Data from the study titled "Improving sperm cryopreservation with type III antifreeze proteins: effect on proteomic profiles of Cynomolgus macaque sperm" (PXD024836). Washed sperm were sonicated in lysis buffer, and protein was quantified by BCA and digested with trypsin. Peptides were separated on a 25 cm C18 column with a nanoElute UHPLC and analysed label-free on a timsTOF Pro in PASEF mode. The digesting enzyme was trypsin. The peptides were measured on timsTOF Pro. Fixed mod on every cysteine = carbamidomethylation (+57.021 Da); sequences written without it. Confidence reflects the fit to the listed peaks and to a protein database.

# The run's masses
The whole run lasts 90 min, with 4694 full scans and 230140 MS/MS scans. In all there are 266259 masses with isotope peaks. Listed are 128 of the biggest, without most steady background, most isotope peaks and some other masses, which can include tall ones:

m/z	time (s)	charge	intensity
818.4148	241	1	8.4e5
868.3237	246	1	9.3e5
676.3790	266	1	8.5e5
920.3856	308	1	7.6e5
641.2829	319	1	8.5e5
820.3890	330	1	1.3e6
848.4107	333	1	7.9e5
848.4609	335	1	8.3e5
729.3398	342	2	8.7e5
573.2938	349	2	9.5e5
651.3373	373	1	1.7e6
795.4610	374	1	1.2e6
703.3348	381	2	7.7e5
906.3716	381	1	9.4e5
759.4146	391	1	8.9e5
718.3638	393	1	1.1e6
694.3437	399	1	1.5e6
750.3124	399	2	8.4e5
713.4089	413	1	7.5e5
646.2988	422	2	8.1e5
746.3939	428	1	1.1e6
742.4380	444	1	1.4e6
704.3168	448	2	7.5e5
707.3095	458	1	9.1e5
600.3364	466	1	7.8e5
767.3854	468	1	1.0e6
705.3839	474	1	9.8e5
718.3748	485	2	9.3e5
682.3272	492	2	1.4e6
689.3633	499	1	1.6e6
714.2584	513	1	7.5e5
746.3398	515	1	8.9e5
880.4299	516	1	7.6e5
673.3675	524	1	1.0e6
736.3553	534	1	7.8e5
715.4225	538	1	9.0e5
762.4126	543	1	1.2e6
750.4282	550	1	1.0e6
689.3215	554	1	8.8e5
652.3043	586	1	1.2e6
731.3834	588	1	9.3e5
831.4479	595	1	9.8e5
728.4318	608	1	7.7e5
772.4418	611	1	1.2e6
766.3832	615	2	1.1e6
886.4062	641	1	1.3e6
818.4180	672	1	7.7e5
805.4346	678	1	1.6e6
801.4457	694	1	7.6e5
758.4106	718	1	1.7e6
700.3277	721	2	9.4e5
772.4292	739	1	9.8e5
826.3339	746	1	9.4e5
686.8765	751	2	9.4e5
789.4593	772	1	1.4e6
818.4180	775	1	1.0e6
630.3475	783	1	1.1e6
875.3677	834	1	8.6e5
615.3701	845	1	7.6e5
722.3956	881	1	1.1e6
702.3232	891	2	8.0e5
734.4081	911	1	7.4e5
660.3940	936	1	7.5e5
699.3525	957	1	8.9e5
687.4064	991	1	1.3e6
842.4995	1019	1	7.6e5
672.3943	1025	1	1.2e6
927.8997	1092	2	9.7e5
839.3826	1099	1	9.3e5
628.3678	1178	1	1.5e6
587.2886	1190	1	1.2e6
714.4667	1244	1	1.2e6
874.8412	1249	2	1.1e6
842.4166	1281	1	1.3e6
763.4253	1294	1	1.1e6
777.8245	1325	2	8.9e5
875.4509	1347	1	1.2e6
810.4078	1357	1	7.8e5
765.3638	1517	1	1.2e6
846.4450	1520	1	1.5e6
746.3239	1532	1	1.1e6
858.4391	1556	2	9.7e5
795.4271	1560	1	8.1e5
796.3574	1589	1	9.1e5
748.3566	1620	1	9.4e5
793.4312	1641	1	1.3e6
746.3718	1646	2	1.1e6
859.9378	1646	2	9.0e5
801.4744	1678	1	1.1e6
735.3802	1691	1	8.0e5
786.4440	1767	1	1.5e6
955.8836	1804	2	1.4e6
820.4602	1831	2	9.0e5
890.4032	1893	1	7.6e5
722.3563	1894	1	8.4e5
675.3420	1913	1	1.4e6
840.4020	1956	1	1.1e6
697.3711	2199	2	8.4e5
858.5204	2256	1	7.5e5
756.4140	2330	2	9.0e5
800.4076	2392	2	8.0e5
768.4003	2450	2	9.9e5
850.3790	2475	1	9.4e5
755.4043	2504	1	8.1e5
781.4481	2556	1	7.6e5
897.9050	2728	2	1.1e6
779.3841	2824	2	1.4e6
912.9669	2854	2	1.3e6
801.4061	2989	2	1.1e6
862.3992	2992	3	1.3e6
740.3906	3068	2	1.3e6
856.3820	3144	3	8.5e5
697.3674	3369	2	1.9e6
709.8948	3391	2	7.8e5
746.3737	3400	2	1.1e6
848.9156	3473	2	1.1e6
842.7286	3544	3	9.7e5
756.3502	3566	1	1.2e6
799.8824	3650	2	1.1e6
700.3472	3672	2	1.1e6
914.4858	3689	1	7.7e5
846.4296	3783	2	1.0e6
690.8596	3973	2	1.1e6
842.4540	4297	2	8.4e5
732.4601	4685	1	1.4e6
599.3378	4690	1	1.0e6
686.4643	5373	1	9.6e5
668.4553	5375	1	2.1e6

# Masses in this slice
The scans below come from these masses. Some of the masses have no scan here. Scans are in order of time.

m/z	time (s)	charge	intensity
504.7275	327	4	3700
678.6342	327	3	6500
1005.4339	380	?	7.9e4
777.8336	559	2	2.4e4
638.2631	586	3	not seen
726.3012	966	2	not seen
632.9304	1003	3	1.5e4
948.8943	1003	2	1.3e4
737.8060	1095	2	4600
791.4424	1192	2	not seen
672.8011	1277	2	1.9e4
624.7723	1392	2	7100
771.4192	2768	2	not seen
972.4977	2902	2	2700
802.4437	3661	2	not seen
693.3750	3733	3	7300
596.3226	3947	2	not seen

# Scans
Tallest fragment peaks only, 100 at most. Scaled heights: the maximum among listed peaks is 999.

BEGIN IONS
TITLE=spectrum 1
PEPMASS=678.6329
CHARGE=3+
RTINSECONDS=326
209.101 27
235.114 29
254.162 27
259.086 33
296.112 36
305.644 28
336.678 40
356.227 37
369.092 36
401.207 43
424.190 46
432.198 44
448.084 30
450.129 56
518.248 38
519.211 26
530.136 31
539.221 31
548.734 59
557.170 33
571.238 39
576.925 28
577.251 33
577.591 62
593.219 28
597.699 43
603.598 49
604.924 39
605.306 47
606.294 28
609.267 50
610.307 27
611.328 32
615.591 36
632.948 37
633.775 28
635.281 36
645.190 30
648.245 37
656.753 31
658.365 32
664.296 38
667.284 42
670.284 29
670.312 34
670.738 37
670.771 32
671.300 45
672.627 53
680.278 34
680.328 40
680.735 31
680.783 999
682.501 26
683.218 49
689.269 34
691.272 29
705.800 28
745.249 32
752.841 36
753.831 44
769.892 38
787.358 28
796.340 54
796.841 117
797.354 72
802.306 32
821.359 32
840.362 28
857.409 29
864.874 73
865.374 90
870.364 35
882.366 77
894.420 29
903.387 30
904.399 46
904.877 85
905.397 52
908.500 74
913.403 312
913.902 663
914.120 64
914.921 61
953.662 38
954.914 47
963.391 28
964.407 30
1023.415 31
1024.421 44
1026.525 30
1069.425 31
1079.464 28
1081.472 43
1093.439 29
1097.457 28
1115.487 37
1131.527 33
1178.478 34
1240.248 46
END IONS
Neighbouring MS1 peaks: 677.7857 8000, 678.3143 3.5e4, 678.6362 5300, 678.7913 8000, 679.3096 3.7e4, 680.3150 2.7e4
Ions assigned: 913.902 -> y15(2+)+i, 913.403 -> y15(2+), 865.374 -> y14(2+)+i, 904.877 -> y15-NH3(2+), 864.874 -> y14(2+), 796.340 -> y13(2+), 672.627 -> precursor-H2O(3+), 609.267 -> y15(3+), 904.399 -> y15-H2O(2+), 632.948 -> y16(3+), 1115.487 -> y9, 752.841 -> y12(2+), 857.409 -> y7, 787.358 -> y13-H2O(2+), 209.101 -> b2
First choice: HAPHSPYEEEGEQDRPR, probability 0.90

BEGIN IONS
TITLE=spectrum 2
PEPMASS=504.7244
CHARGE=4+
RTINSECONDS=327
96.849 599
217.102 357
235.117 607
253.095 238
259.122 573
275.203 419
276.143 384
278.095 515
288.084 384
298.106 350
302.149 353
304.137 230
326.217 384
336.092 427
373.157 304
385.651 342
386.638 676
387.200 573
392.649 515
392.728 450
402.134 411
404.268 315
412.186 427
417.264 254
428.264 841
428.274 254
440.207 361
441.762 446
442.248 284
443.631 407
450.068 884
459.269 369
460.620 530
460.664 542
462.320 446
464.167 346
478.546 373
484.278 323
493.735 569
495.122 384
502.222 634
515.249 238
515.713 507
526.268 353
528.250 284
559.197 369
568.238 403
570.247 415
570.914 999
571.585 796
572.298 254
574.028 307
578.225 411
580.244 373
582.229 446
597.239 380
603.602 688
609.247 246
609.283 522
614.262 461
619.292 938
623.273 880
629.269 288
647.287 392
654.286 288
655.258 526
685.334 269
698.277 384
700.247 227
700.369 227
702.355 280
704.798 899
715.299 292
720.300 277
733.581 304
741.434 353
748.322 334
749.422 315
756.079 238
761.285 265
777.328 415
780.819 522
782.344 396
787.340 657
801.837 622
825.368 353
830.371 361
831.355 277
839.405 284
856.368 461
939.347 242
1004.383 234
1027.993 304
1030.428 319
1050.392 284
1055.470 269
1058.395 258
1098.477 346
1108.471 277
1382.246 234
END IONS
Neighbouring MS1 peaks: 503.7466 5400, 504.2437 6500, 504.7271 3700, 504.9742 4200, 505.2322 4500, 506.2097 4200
Ions assigned: no assignments
First choice: unassigned

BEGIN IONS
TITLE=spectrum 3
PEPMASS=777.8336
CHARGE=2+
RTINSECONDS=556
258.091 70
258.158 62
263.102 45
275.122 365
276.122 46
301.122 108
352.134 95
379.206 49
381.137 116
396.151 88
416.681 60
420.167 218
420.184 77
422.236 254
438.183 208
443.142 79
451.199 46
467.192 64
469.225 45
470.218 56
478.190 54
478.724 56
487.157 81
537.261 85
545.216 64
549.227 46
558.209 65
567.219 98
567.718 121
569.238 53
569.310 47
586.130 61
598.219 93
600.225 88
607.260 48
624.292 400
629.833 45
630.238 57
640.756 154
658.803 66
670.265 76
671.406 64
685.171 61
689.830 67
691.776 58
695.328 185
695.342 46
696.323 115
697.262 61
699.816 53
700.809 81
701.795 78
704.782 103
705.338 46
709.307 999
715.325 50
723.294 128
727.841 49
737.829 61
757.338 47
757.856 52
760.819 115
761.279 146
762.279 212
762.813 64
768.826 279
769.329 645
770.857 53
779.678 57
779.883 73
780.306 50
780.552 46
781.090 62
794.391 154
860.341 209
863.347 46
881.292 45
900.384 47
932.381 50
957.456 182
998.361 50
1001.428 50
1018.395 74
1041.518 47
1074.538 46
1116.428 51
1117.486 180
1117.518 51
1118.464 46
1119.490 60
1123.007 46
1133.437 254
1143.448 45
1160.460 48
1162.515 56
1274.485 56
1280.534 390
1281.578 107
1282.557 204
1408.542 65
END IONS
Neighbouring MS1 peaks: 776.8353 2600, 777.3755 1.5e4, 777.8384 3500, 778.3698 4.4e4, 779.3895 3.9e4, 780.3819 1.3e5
Ions assigned: 709.307 -> y11(2+), 769.329 -> precursor-NH3(2+), 624.292 -> y5, 1280.534 -> y10, 275.122 -> b2, 768.826 -> precursor-H2O(2+), 422.236 -> y3, 1133.437 -> b9, 420.167 -> b3-H2O, 860.341 -> b6, 438.183 -> b3, 695.328 -> y6, 957.456 -> y8, 1117.486 -> y9, 640.756 -> b10(2+), 794.391 -> y7, 761.279 -> b5, 567.718 -> b9(2+)+i, 704.782 -> b11(2+), 567.219 -> b9(2+), 598.219 -> b4, 537.261 -> y4, 487.157 -> int YCY, 1408.542 -> b11, 558.209 -> b9-H2O(2+), 478.190 -> int SDFQ, 607.260 -> y5-NH3, 263.102 -> int DF
First choice: HHYCYVASDFQK, probability 0.99

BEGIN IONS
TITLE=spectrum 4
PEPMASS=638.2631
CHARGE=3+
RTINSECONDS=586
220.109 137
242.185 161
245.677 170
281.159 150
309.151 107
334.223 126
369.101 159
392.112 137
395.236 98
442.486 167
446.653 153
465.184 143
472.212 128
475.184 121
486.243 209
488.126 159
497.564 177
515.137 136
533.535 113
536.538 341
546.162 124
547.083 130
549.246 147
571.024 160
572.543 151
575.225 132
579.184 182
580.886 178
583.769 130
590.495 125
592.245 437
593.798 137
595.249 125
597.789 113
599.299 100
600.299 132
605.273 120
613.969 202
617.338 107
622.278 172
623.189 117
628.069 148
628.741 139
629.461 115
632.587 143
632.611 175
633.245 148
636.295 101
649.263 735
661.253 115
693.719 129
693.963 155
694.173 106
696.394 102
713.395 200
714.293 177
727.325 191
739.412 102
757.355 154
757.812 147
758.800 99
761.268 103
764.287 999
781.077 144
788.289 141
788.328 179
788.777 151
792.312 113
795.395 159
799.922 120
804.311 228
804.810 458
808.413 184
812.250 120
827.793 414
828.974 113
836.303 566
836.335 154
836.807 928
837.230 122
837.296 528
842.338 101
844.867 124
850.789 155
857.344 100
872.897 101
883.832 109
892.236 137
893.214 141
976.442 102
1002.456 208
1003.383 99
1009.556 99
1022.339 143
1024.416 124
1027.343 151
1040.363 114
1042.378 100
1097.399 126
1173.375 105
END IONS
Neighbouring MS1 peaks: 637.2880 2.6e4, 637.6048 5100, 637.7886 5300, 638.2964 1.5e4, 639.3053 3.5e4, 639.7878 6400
Ions assigned: 764.287 -> y6, 836.807 -> y13(2+)+i, 649.263 -> y5, 836.303 -> y13(2+), 592.245 -> y4, 827.793 -> y13-NH3(2+), 1002.456 -> b8, 713.395 -> b6, 242.185 -> b2, 632.587 -> precursor-NH3(3+), 1022.339 -> y8-H2O, 575.225 -> y4-NH3, 472.212 -> int PPNY, 1040.363 -> y8, 309.151 -> int PPN
First choice: LKPPNYCEM(ox)DGQCER, probability 0.99

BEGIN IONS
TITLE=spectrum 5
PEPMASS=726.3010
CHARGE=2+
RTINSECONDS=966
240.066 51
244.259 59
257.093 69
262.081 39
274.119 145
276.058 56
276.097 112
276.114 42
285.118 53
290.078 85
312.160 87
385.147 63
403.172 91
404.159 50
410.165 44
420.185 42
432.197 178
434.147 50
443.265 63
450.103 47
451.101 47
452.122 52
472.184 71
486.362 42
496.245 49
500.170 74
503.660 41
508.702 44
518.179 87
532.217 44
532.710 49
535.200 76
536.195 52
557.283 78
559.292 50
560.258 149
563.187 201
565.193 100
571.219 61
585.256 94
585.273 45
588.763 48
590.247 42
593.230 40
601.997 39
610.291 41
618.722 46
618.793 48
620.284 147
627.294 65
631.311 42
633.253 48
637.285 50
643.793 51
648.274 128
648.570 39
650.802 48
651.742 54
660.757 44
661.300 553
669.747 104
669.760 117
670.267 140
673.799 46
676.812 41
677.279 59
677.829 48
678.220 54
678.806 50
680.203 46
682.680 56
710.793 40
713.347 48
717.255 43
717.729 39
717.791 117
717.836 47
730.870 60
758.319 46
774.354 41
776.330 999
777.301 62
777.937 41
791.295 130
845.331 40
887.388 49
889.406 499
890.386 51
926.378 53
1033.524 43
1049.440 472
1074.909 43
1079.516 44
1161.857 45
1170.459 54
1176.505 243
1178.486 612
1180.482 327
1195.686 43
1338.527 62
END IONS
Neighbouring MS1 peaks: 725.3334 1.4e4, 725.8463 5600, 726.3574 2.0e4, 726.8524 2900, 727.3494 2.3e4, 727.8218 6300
Ions assigned: 776.330 -> y6, 1178.486 -> y9, 661.300 -> y5, 889.406 -> y7, 1049.440 -> y8, 1176.505 -> b9, 563.187 -> b4, 432.197 -> y3, 560.258 -> y4, 274.119 -> b2, 670.267 -> y10(2+)+i, 791.295 -> b6, 669.760 -> y10(2+), 717.791 -> precursor-NH3(2+), 276.097 -> y2, 403.172 -> b3, 290.078 -> int CE, 535.200 -> a4, 385.147 -> b3-H2O, 1338.527 -> y10, 637.285 -> b10(2+), 588.763 -> b9(2+), 758.319 -> y6-H2O, 660.757 -> y10-H2O(2+), 262.081 -> int CE-CO
First choice: LCECLDTQRPC, probability 0.99

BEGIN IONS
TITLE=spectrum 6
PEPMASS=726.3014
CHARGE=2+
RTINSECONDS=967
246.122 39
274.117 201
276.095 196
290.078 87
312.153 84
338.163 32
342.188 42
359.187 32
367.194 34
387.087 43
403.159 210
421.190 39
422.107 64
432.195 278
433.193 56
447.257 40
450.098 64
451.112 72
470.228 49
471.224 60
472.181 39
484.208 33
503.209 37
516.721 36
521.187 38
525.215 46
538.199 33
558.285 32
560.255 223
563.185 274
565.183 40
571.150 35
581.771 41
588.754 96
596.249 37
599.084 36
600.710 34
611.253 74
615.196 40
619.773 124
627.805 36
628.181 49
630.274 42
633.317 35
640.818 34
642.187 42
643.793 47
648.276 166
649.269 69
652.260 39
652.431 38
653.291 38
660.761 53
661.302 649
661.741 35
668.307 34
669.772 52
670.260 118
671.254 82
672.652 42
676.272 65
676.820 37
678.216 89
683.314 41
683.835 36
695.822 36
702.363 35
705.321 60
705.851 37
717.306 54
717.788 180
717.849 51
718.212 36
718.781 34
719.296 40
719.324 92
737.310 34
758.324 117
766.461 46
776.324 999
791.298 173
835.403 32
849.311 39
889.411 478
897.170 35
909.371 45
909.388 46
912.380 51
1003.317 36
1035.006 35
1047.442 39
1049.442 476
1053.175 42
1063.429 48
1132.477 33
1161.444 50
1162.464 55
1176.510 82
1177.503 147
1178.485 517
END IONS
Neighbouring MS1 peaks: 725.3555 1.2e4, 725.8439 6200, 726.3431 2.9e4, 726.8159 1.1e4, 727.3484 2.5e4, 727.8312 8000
Same precursor as scan 5 and at about the same time. Recurring here: scan 5's y2, y3, y4, y5, y6, y7, y8 and y9.
Ions assigned: 776.324 -> y6, 661.302 -> y5, 1178.485 -> y9, 889.411 -> y7, 1049.442 -> y8, 432.195 -> y3, 563.185 -> b4, 560.255 -> y4, 403.159 -> b3, 274.117 -> b2, 276.095 -> y2, 717.788 -> precursor-NH3(2+), 791.298 -> b6, 648.276 -> a5, 758.324 -> y6-H2O, 588.754 -> b9(2+), 290.078 -> int CE, 1176.510 -> b9, 676.272 -> b5, 717.306 -> precursor-H2O(2+), 660.761 -> y10-H2O(2+), 1161.444 -> y9-NH3, 525.215 -> y8(2+), 246.122 -> a2
First choice: LCECLDTQRPC, probability 0.99

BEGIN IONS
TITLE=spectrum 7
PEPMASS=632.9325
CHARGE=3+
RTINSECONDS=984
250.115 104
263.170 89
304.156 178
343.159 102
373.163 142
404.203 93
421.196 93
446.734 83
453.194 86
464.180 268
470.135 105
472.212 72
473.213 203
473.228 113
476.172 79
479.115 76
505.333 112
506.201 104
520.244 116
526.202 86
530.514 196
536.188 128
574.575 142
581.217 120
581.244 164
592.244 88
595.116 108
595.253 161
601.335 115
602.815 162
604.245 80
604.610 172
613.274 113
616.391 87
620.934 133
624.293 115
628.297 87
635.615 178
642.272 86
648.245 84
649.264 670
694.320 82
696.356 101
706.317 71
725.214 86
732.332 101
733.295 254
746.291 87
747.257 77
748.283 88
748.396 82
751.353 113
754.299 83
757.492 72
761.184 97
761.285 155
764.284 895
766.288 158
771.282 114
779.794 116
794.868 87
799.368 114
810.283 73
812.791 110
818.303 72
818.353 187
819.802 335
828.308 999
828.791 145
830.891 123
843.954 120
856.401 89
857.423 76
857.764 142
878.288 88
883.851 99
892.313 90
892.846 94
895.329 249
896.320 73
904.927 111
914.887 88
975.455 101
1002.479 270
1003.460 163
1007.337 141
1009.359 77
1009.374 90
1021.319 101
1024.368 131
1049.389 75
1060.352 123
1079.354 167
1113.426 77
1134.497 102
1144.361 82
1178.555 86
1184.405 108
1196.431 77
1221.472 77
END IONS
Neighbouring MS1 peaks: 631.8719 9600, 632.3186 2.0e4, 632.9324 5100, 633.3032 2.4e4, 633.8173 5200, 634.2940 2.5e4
Relative to scan 4, this peptide measures about 15.99 Da lighter. Shared peaks include that scan's y4, y5 and y6. Moved by the same mass, divided by the ion's charge: scan 4's y8 to 1024.368, y13(2+) to 828.308.
Ions assigned: 828.308 -> y13(2+), 764.284 -> y6, 649.264 -> y5, 819.802 -> y13-NH3(2+), 464.180 -> y3, 895.329 -> y7, 304.156 -> y2, 761.285 -> int PPNYCE, 1007.337 -> y8-NH3, 1024.368 -> y8, 779.794 -> y12(2+), 1184.405 -> y9, 696.356 -> b6-NH3, 883.851 -> y14-NH3(2+), 856.401 -> b7-NH3, 592.244 -> y4, 746.291 -> y6-H2O, 747.257 -> y6-NH3, 472.212 -> int PPNY
First choice: LKPPNYCEMDGQCER, probability 0.99

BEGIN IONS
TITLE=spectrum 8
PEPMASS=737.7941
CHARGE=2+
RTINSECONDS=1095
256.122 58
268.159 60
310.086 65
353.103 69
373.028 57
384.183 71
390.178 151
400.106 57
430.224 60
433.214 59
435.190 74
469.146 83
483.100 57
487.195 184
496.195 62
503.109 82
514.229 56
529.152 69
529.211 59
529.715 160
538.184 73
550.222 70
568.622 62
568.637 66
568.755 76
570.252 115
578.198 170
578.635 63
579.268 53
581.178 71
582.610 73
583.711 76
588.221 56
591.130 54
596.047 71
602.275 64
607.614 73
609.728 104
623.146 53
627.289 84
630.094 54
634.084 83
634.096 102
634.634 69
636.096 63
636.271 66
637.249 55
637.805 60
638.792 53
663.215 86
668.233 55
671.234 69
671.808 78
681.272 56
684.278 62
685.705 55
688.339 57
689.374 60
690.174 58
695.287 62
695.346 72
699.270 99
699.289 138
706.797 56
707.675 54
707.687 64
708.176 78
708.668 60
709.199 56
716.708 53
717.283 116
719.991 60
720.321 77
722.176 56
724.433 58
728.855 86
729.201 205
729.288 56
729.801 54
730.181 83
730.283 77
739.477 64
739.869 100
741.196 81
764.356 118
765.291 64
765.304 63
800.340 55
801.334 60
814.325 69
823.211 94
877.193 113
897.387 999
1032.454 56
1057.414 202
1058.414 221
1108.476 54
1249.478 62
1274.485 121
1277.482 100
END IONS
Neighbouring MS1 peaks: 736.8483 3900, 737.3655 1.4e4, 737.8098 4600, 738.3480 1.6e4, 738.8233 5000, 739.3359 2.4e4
Ions assigned: 897.387 -> y8, 1058.414 -> y9+i, 1057.414 -> y9, 578.198 -> b5, 699.289 -> y6, 1274.485 -> y11, 570.252 -> y5, 627.289 -> int PTEGEL, 384.183 -> y3, 529.211 -> y9(2+), 729.288 -> precursor-NH3(2+), 681.272 -> y6-H2O, 800.340 -> y7
First choice: SLGCCPTEGELHD, probability 0.99

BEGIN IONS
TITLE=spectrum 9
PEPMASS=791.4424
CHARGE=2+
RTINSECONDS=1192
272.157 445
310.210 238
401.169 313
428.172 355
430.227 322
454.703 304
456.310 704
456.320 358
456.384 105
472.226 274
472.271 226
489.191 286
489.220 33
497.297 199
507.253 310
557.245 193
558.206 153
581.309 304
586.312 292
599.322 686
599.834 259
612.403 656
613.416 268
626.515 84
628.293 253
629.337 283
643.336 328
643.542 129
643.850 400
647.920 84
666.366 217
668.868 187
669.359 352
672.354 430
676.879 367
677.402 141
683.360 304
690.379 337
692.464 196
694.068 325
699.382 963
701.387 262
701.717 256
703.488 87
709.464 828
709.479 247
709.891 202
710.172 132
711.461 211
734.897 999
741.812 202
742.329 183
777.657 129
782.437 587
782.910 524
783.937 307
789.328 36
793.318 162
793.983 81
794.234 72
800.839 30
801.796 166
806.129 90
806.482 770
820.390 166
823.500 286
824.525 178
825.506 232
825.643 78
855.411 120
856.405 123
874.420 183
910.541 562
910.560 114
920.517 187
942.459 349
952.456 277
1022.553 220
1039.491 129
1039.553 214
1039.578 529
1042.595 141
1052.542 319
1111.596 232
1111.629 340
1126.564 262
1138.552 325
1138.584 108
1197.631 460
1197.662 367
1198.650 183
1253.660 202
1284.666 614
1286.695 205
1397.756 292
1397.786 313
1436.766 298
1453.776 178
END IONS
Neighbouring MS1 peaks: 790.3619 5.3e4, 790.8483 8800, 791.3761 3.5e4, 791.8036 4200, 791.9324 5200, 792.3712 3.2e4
Ions assigned: 734.897 -> y14(2+), 699.382 -> y13(2+), 806.482 -> y7-NH3, 599.322 -> y11(2+), 612.403 -> y5, 1284.666 -> y12, 782.437 -> precursor-H2O(2+), 910.541 -> y8, 1039.578 -> y9, 272.157 -> int ALS, 672.354 -> b7, 1197.662 -> y11, 456.320 -> y4, 428.172 -> int ESNP, 690.379 -> y13-H2O(2+), 1397.786 -> y13, 823.500 -> y7, 952.456 -> b10-H2O, 1126.564 -> b11, 709.479 -> y6, 310.210 -> int PIV, 472.271 -> b5, 1022.553 -> y9-NH3, 709.891 -> b14-NH3(2+), 668.868 -> b13(2+), 856.405 -> b9-NH3, 855.411 -> b9-H2O
First choice: LALSSAESNPRPIVK, probability 0.99

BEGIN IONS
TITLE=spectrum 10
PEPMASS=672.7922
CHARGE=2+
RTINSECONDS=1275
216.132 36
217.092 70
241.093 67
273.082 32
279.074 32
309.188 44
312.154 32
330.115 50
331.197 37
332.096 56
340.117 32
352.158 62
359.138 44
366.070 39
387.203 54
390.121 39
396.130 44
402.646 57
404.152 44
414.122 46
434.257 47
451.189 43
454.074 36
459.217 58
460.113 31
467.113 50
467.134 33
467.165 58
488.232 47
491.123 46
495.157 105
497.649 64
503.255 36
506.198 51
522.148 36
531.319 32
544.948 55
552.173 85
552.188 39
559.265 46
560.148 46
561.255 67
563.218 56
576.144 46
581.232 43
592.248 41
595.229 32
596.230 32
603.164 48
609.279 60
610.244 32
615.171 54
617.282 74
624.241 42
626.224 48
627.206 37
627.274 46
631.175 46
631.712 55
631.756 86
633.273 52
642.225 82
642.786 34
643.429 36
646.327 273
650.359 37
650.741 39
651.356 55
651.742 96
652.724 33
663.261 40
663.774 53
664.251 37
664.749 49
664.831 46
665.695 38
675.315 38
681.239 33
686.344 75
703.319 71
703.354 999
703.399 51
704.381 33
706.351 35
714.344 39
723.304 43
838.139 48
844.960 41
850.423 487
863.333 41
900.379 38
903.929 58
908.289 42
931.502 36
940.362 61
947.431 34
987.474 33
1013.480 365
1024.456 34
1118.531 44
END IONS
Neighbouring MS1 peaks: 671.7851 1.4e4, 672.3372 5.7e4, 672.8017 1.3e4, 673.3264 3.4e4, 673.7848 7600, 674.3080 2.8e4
Ions assigned: 703.354 -> y7, 850.423 -> y8, 1013.480 -> y9, 646.327 -> y6, 495.157 -> b5, 642.225 -> b6, 467.165 -> a5, 332.096 -> b4, 434.257 -> y4, 216.132 -> y2-H2O, 681.239 -> b7-H2O, 312.154 -> int PDV
First choice: GGGCYFGPDVTSK, probability 0.90

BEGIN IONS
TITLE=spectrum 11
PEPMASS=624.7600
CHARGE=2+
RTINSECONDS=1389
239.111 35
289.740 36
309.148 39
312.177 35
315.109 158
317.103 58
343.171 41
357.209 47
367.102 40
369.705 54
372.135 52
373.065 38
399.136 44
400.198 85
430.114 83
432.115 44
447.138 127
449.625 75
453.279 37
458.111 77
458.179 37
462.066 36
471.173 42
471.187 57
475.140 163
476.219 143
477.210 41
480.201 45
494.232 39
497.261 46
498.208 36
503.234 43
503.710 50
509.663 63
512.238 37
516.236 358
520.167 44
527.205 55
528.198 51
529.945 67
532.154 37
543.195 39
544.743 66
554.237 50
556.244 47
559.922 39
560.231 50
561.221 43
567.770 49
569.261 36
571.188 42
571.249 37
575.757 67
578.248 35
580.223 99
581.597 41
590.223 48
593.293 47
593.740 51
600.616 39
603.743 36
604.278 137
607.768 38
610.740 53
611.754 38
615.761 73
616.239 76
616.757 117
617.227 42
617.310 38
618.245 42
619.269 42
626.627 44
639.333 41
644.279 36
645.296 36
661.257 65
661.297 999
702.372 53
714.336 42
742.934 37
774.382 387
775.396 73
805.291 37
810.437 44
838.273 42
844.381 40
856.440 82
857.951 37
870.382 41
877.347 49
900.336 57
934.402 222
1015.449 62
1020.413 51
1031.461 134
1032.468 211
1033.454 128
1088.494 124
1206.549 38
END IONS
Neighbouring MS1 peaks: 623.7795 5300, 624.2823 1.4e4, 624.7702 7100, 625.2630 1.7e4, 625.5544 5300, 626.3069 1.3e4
Ions assigned: 661.297 -> y5, 774.382 -> y6, 516.236 -> y8(2+), 934.402 -> y7, 475.140 -> b4, 315.109 -> b3, 476.219 -> y3, 604.278 -> y4, 1031.461 -> y8, 1088.494 -> y9, 616.239 -> precursor-NH3(2+), 615.761 -> precursor-H2O(2+), 544.743 -> y9(2+), 644.279 -> y5-NH3
First choice: CGPCIGQWDR, probability 0.99

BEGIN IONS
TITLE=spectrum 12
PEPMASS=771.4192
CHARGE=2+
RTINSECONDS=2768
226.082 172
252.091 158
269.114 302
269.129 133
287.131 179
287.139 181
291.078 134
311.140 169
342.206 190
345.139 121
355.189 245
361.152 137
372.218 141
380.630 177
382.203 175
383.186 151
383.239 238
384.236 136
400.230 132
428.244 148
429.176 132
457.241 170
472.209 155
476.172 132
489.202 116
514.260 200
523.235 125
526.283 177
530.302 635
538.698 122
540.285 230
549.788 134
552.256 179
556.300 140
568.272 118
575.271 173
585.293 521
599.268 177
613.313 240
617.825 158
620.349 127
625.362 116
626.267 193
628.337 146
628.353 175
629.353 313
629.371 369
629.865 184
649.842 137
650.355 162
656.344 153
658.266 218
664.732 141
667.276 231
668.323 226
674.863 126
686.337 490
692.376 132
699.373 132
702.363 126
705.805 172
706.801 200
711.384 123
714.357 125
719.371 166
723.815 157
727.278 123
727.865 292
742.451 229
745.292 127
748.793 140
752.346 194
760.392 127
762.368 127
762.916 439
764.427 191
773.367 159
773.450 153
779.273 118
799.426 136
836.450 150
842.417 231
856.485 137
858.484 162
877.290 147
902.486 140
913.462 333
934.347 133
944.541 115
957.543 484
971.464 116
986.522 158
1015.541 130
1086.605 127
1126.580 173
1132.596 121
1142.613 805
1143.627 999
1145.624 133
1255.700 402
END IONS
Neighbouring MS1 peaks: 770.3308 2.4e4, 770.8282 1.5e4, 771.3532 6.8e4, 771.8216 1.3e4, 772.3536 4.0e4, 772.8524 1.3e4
Ions assigned: 1142.613 -> y10, 530.302 -> y4, 585.293 -> b6, 686.337 -> b7, 957.543 -> y8, 1255.700 -> y11, 629.371 -> y5, 913.462 -> b9, 383.239 -> y3, 742.451 -> y6, 668.323 -> b7-H2O, 287.131 -> b3, 382.203 -> b4-H2O, 628.353 -> y11(2+), 457.241 -> b5, 383.186 -> b4-NH3, 428.244 -> int TNLV, 856.485 -> y7, 692.376 -> y12(2+), 568.272 -> b6-NH3
First choice: ASQLGQTNLVFVHK, probability 0.99

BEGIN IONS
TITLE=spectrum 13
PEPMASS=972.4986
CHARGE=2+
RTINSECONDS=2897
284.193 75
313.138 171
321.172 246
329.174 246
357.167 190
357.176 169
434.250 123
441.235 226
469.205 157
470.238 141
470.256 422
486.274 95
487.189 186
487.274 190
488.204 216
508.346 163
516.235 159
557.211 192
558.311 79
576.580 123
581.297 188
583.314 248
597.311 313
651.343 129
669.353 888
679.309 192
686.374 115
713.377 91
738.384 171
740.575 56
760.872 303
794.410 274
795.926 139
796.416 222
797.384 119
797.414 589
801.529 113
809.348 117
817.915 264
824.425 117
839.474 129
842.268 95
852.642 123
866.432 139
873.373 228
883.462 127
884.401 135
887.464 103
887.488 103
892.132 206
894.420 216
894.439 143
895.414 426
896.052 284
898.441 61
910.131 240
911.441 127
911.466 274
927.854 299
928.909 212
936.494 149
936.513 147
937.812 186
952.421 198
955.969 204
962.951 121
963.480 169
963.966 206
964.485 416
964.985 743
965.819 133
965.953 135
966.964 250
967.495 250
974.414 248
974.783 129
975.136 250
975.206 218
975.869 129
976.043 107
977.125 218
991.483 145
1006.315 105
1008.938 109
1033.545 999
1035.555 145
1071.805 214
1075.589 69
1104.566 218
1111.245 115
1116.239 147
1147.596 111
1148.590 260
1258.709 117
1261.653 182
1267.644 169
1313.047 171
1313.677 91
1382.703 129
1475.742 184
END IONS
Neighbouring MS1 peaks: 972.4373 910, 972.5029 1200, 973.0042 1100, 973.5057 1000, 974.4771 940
Ions assigned: 1033.545 -> y9, 669.353 -> b6, 797.414 -> b7, 470.256 -> b4, 597.311 -> y5, 794.410 -> y14(2+), 911.466 -> b8, 321.172 -> y3, 329.174 -> a3, 581.297 -> b5-NH3, 357.176 -> b3, 963.480 -> precursor-H2O(2+), 936.494 -> y8, 991.483 -> b9-NH3, 894.439 -> b8-NH3, 651.343 -> b6-H2O, 883.462 -> a8, 434.250 -> y4, 1147.596 -> y10, 713.377 -> int PPELYL
First choice: NELLQAQNPPELYLSSK, probability 0.90

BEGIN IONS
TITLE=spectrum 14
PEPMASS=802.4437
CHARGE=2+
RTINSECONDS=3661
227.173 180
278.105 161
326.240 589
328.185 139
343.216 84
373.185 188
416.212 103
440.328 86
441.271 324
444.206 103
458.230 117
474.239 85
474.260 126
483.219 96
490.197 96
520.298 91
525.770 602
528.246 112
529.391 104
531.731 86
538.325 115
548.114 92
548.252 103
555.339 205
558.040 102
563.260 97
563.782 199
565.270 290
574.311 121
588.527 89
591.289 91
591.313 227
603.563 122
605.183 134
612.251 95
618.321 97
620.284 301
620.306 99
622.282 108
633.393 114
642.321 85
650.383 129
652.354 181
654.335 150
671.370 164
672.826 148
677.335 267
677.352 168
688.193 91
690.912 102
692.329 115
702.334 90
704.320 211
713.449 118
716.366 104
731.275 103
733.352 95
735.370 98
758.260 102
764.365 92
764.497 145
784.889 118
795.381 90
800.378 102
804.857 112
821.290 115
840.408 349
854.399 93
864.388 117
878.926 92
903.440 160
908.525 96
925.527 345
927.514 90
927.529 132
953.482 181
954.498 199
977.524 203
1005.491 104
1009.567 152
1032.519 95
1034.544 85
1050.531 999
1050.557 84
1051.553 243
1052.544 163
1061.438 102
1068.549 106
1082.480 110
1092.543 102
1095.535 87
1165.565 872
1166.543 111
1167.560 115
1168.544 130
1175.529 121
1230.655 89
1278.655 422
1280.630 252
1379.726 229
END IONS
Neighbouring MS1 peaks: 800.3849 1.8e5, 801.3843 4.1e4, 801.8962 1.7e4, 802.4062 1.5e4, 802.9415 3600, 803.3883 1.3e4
Ions assigned: 1165.565 -> y10, 525.770 -> y9(2+), 326.240 -> b3, 1278.655 -> y11, 840.408 -> y7, 441.271 -> int LVID, 704.320 -> int PLYSEN, 953.482 -> y8, 227.173 -> b2, 677.352 -> y6, 764.497 -> b7, 328.185 -> int VID, 633.393 -> b6-H2O, 444.206 -> int SENI, 1032.519 -> y9-H2O, 1050.557 -> y9
First choice: LLVIDPLYSENISK, probability 0.99

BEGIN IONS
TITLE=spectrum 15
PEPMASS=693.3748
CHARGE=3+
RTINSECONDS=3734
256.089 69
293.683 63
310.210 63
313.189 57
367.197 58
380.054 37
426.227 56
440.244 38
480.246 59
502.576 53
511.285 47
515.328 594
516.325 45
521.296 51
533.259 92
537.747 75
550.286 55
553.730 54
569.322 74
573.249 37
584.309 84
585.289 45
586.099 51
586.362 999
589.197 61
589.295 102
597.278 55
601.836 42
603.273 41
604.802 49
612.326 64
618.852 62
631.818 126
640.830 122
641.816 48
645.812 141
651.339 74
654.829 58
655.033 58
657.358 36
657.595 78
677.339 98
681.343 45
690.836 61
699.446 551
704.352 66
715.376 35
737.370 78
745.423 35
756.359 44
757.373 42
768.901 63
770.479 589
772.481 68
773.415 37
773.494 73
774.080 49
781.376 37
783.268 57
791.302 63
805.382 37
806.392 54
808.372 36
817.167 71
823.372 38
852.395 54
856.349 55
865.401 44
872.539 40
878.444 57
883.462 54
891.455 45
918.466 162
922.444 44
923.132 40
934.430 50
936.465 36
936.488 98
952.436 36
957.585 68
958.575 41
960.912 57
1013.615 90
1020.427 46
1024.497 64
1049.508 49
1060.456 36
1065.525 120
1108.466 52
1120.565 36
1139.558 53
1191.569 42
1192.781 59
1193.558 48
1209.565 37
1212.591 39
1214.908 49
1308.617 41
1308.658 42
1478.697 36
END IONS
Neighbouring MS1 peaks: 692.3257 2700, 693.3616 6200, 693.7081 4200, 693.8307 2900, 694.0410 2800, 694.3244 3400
Ions assigned: 586.362 -> y6, 515.328 -> y5, 770.479 -> y8, 699.446 -> y7, 918.466 -> b8-H2O, 645.812 -> b12-H2O(2+), 1065.525 -> b9, 589.295 -> b5, 936.488 -> b8, 533.259 -> b9(2+), 1013.615 -> y11, 293.683 -> y6(2+), 654.829 -> b12(2+), 426.227 -> b4, 681.343 -> b13-H2O(2+), 1191.569 -> b11-H2O, 1308.658 -> b12, 773.415 -> b15-H2O(2+), 805.382 -> b7-H2O, 1209.565 -> b11, 745.423 -> y15(2+)
First choice: EKPAYYALEGSVAIAGAVIR, probability 0.90

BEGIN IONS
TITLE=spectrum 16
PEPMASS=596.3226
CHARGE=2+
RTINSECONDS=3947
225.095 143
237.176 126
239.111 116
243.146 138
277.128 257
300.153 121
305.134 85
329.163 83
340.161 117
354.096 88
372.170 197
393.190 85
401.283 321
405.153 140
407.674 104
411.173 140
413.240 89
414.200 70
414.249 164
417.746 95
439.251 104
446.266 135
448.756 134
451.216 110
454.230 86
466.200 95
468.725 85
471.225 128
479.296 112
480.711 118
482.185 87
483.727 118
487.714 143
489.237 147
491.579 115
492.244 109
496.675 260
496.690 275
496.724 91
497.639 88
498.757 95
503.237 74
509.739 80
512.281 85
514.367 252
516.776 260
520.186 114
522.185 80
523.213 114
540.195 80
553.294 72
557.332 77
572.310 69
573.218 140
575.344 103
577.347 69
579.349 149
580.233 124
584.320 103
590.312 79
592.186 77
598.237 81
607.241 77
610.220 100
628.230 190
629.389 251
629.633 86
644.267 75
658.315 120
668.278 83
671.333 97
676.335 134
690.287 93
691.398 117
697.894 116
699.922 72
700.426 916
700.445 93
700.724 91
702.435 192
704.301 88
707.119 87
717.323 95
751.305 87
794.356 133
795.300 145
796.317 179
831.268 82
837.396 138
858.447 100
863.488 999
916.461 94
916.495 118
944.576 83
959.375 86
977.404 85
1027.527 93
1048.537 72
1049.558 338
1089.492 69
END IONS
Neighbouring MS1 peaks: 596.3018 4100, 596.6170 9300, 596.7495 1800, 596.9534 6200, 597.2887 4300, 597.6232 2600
Ions assigned: 863.488 -> y7, 700.426 -> y6, 1049.558 -> y8, 401.283 -> y3, 516.776 -> y8-NH3(2+), 514.367 -> y4, 629.389 -> y5, 300.153 -> int ADL
First choice: AAWYADLLLR, probability 0.99

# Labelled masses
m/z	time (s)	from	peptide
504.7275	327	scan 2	not assigned
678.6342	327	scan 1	HAPHSPYEEEGEQDRPR
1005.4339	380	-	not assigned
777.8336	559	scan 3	HHYCYVASDFQK
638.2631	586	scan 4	LKPPNYCEM(ox)DGQCER
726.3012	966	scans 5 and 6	LCECLDTQRPC
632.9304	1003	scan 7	LKPPNYCEMDGQCER
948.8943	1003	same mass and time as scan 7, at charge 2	LKPPNYCEMDGQCER
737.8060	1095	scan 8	SLGCCPTEGELHD
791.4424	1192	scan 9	LALSSAESNPRPIVK
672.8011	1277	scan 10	GGGCYFGPDVTSK
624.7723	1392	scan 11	CGPCIGQWDR
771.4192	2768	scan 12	ASQLGQTNLVFVHK
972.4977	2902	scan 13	NELLQAQNPPELYLSSK
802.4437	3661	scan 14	LLVIDPLYSENISK
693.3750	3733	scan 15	EKPAYYALEGSVAIAGAVIR
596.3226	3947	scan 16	AAWYADLLLR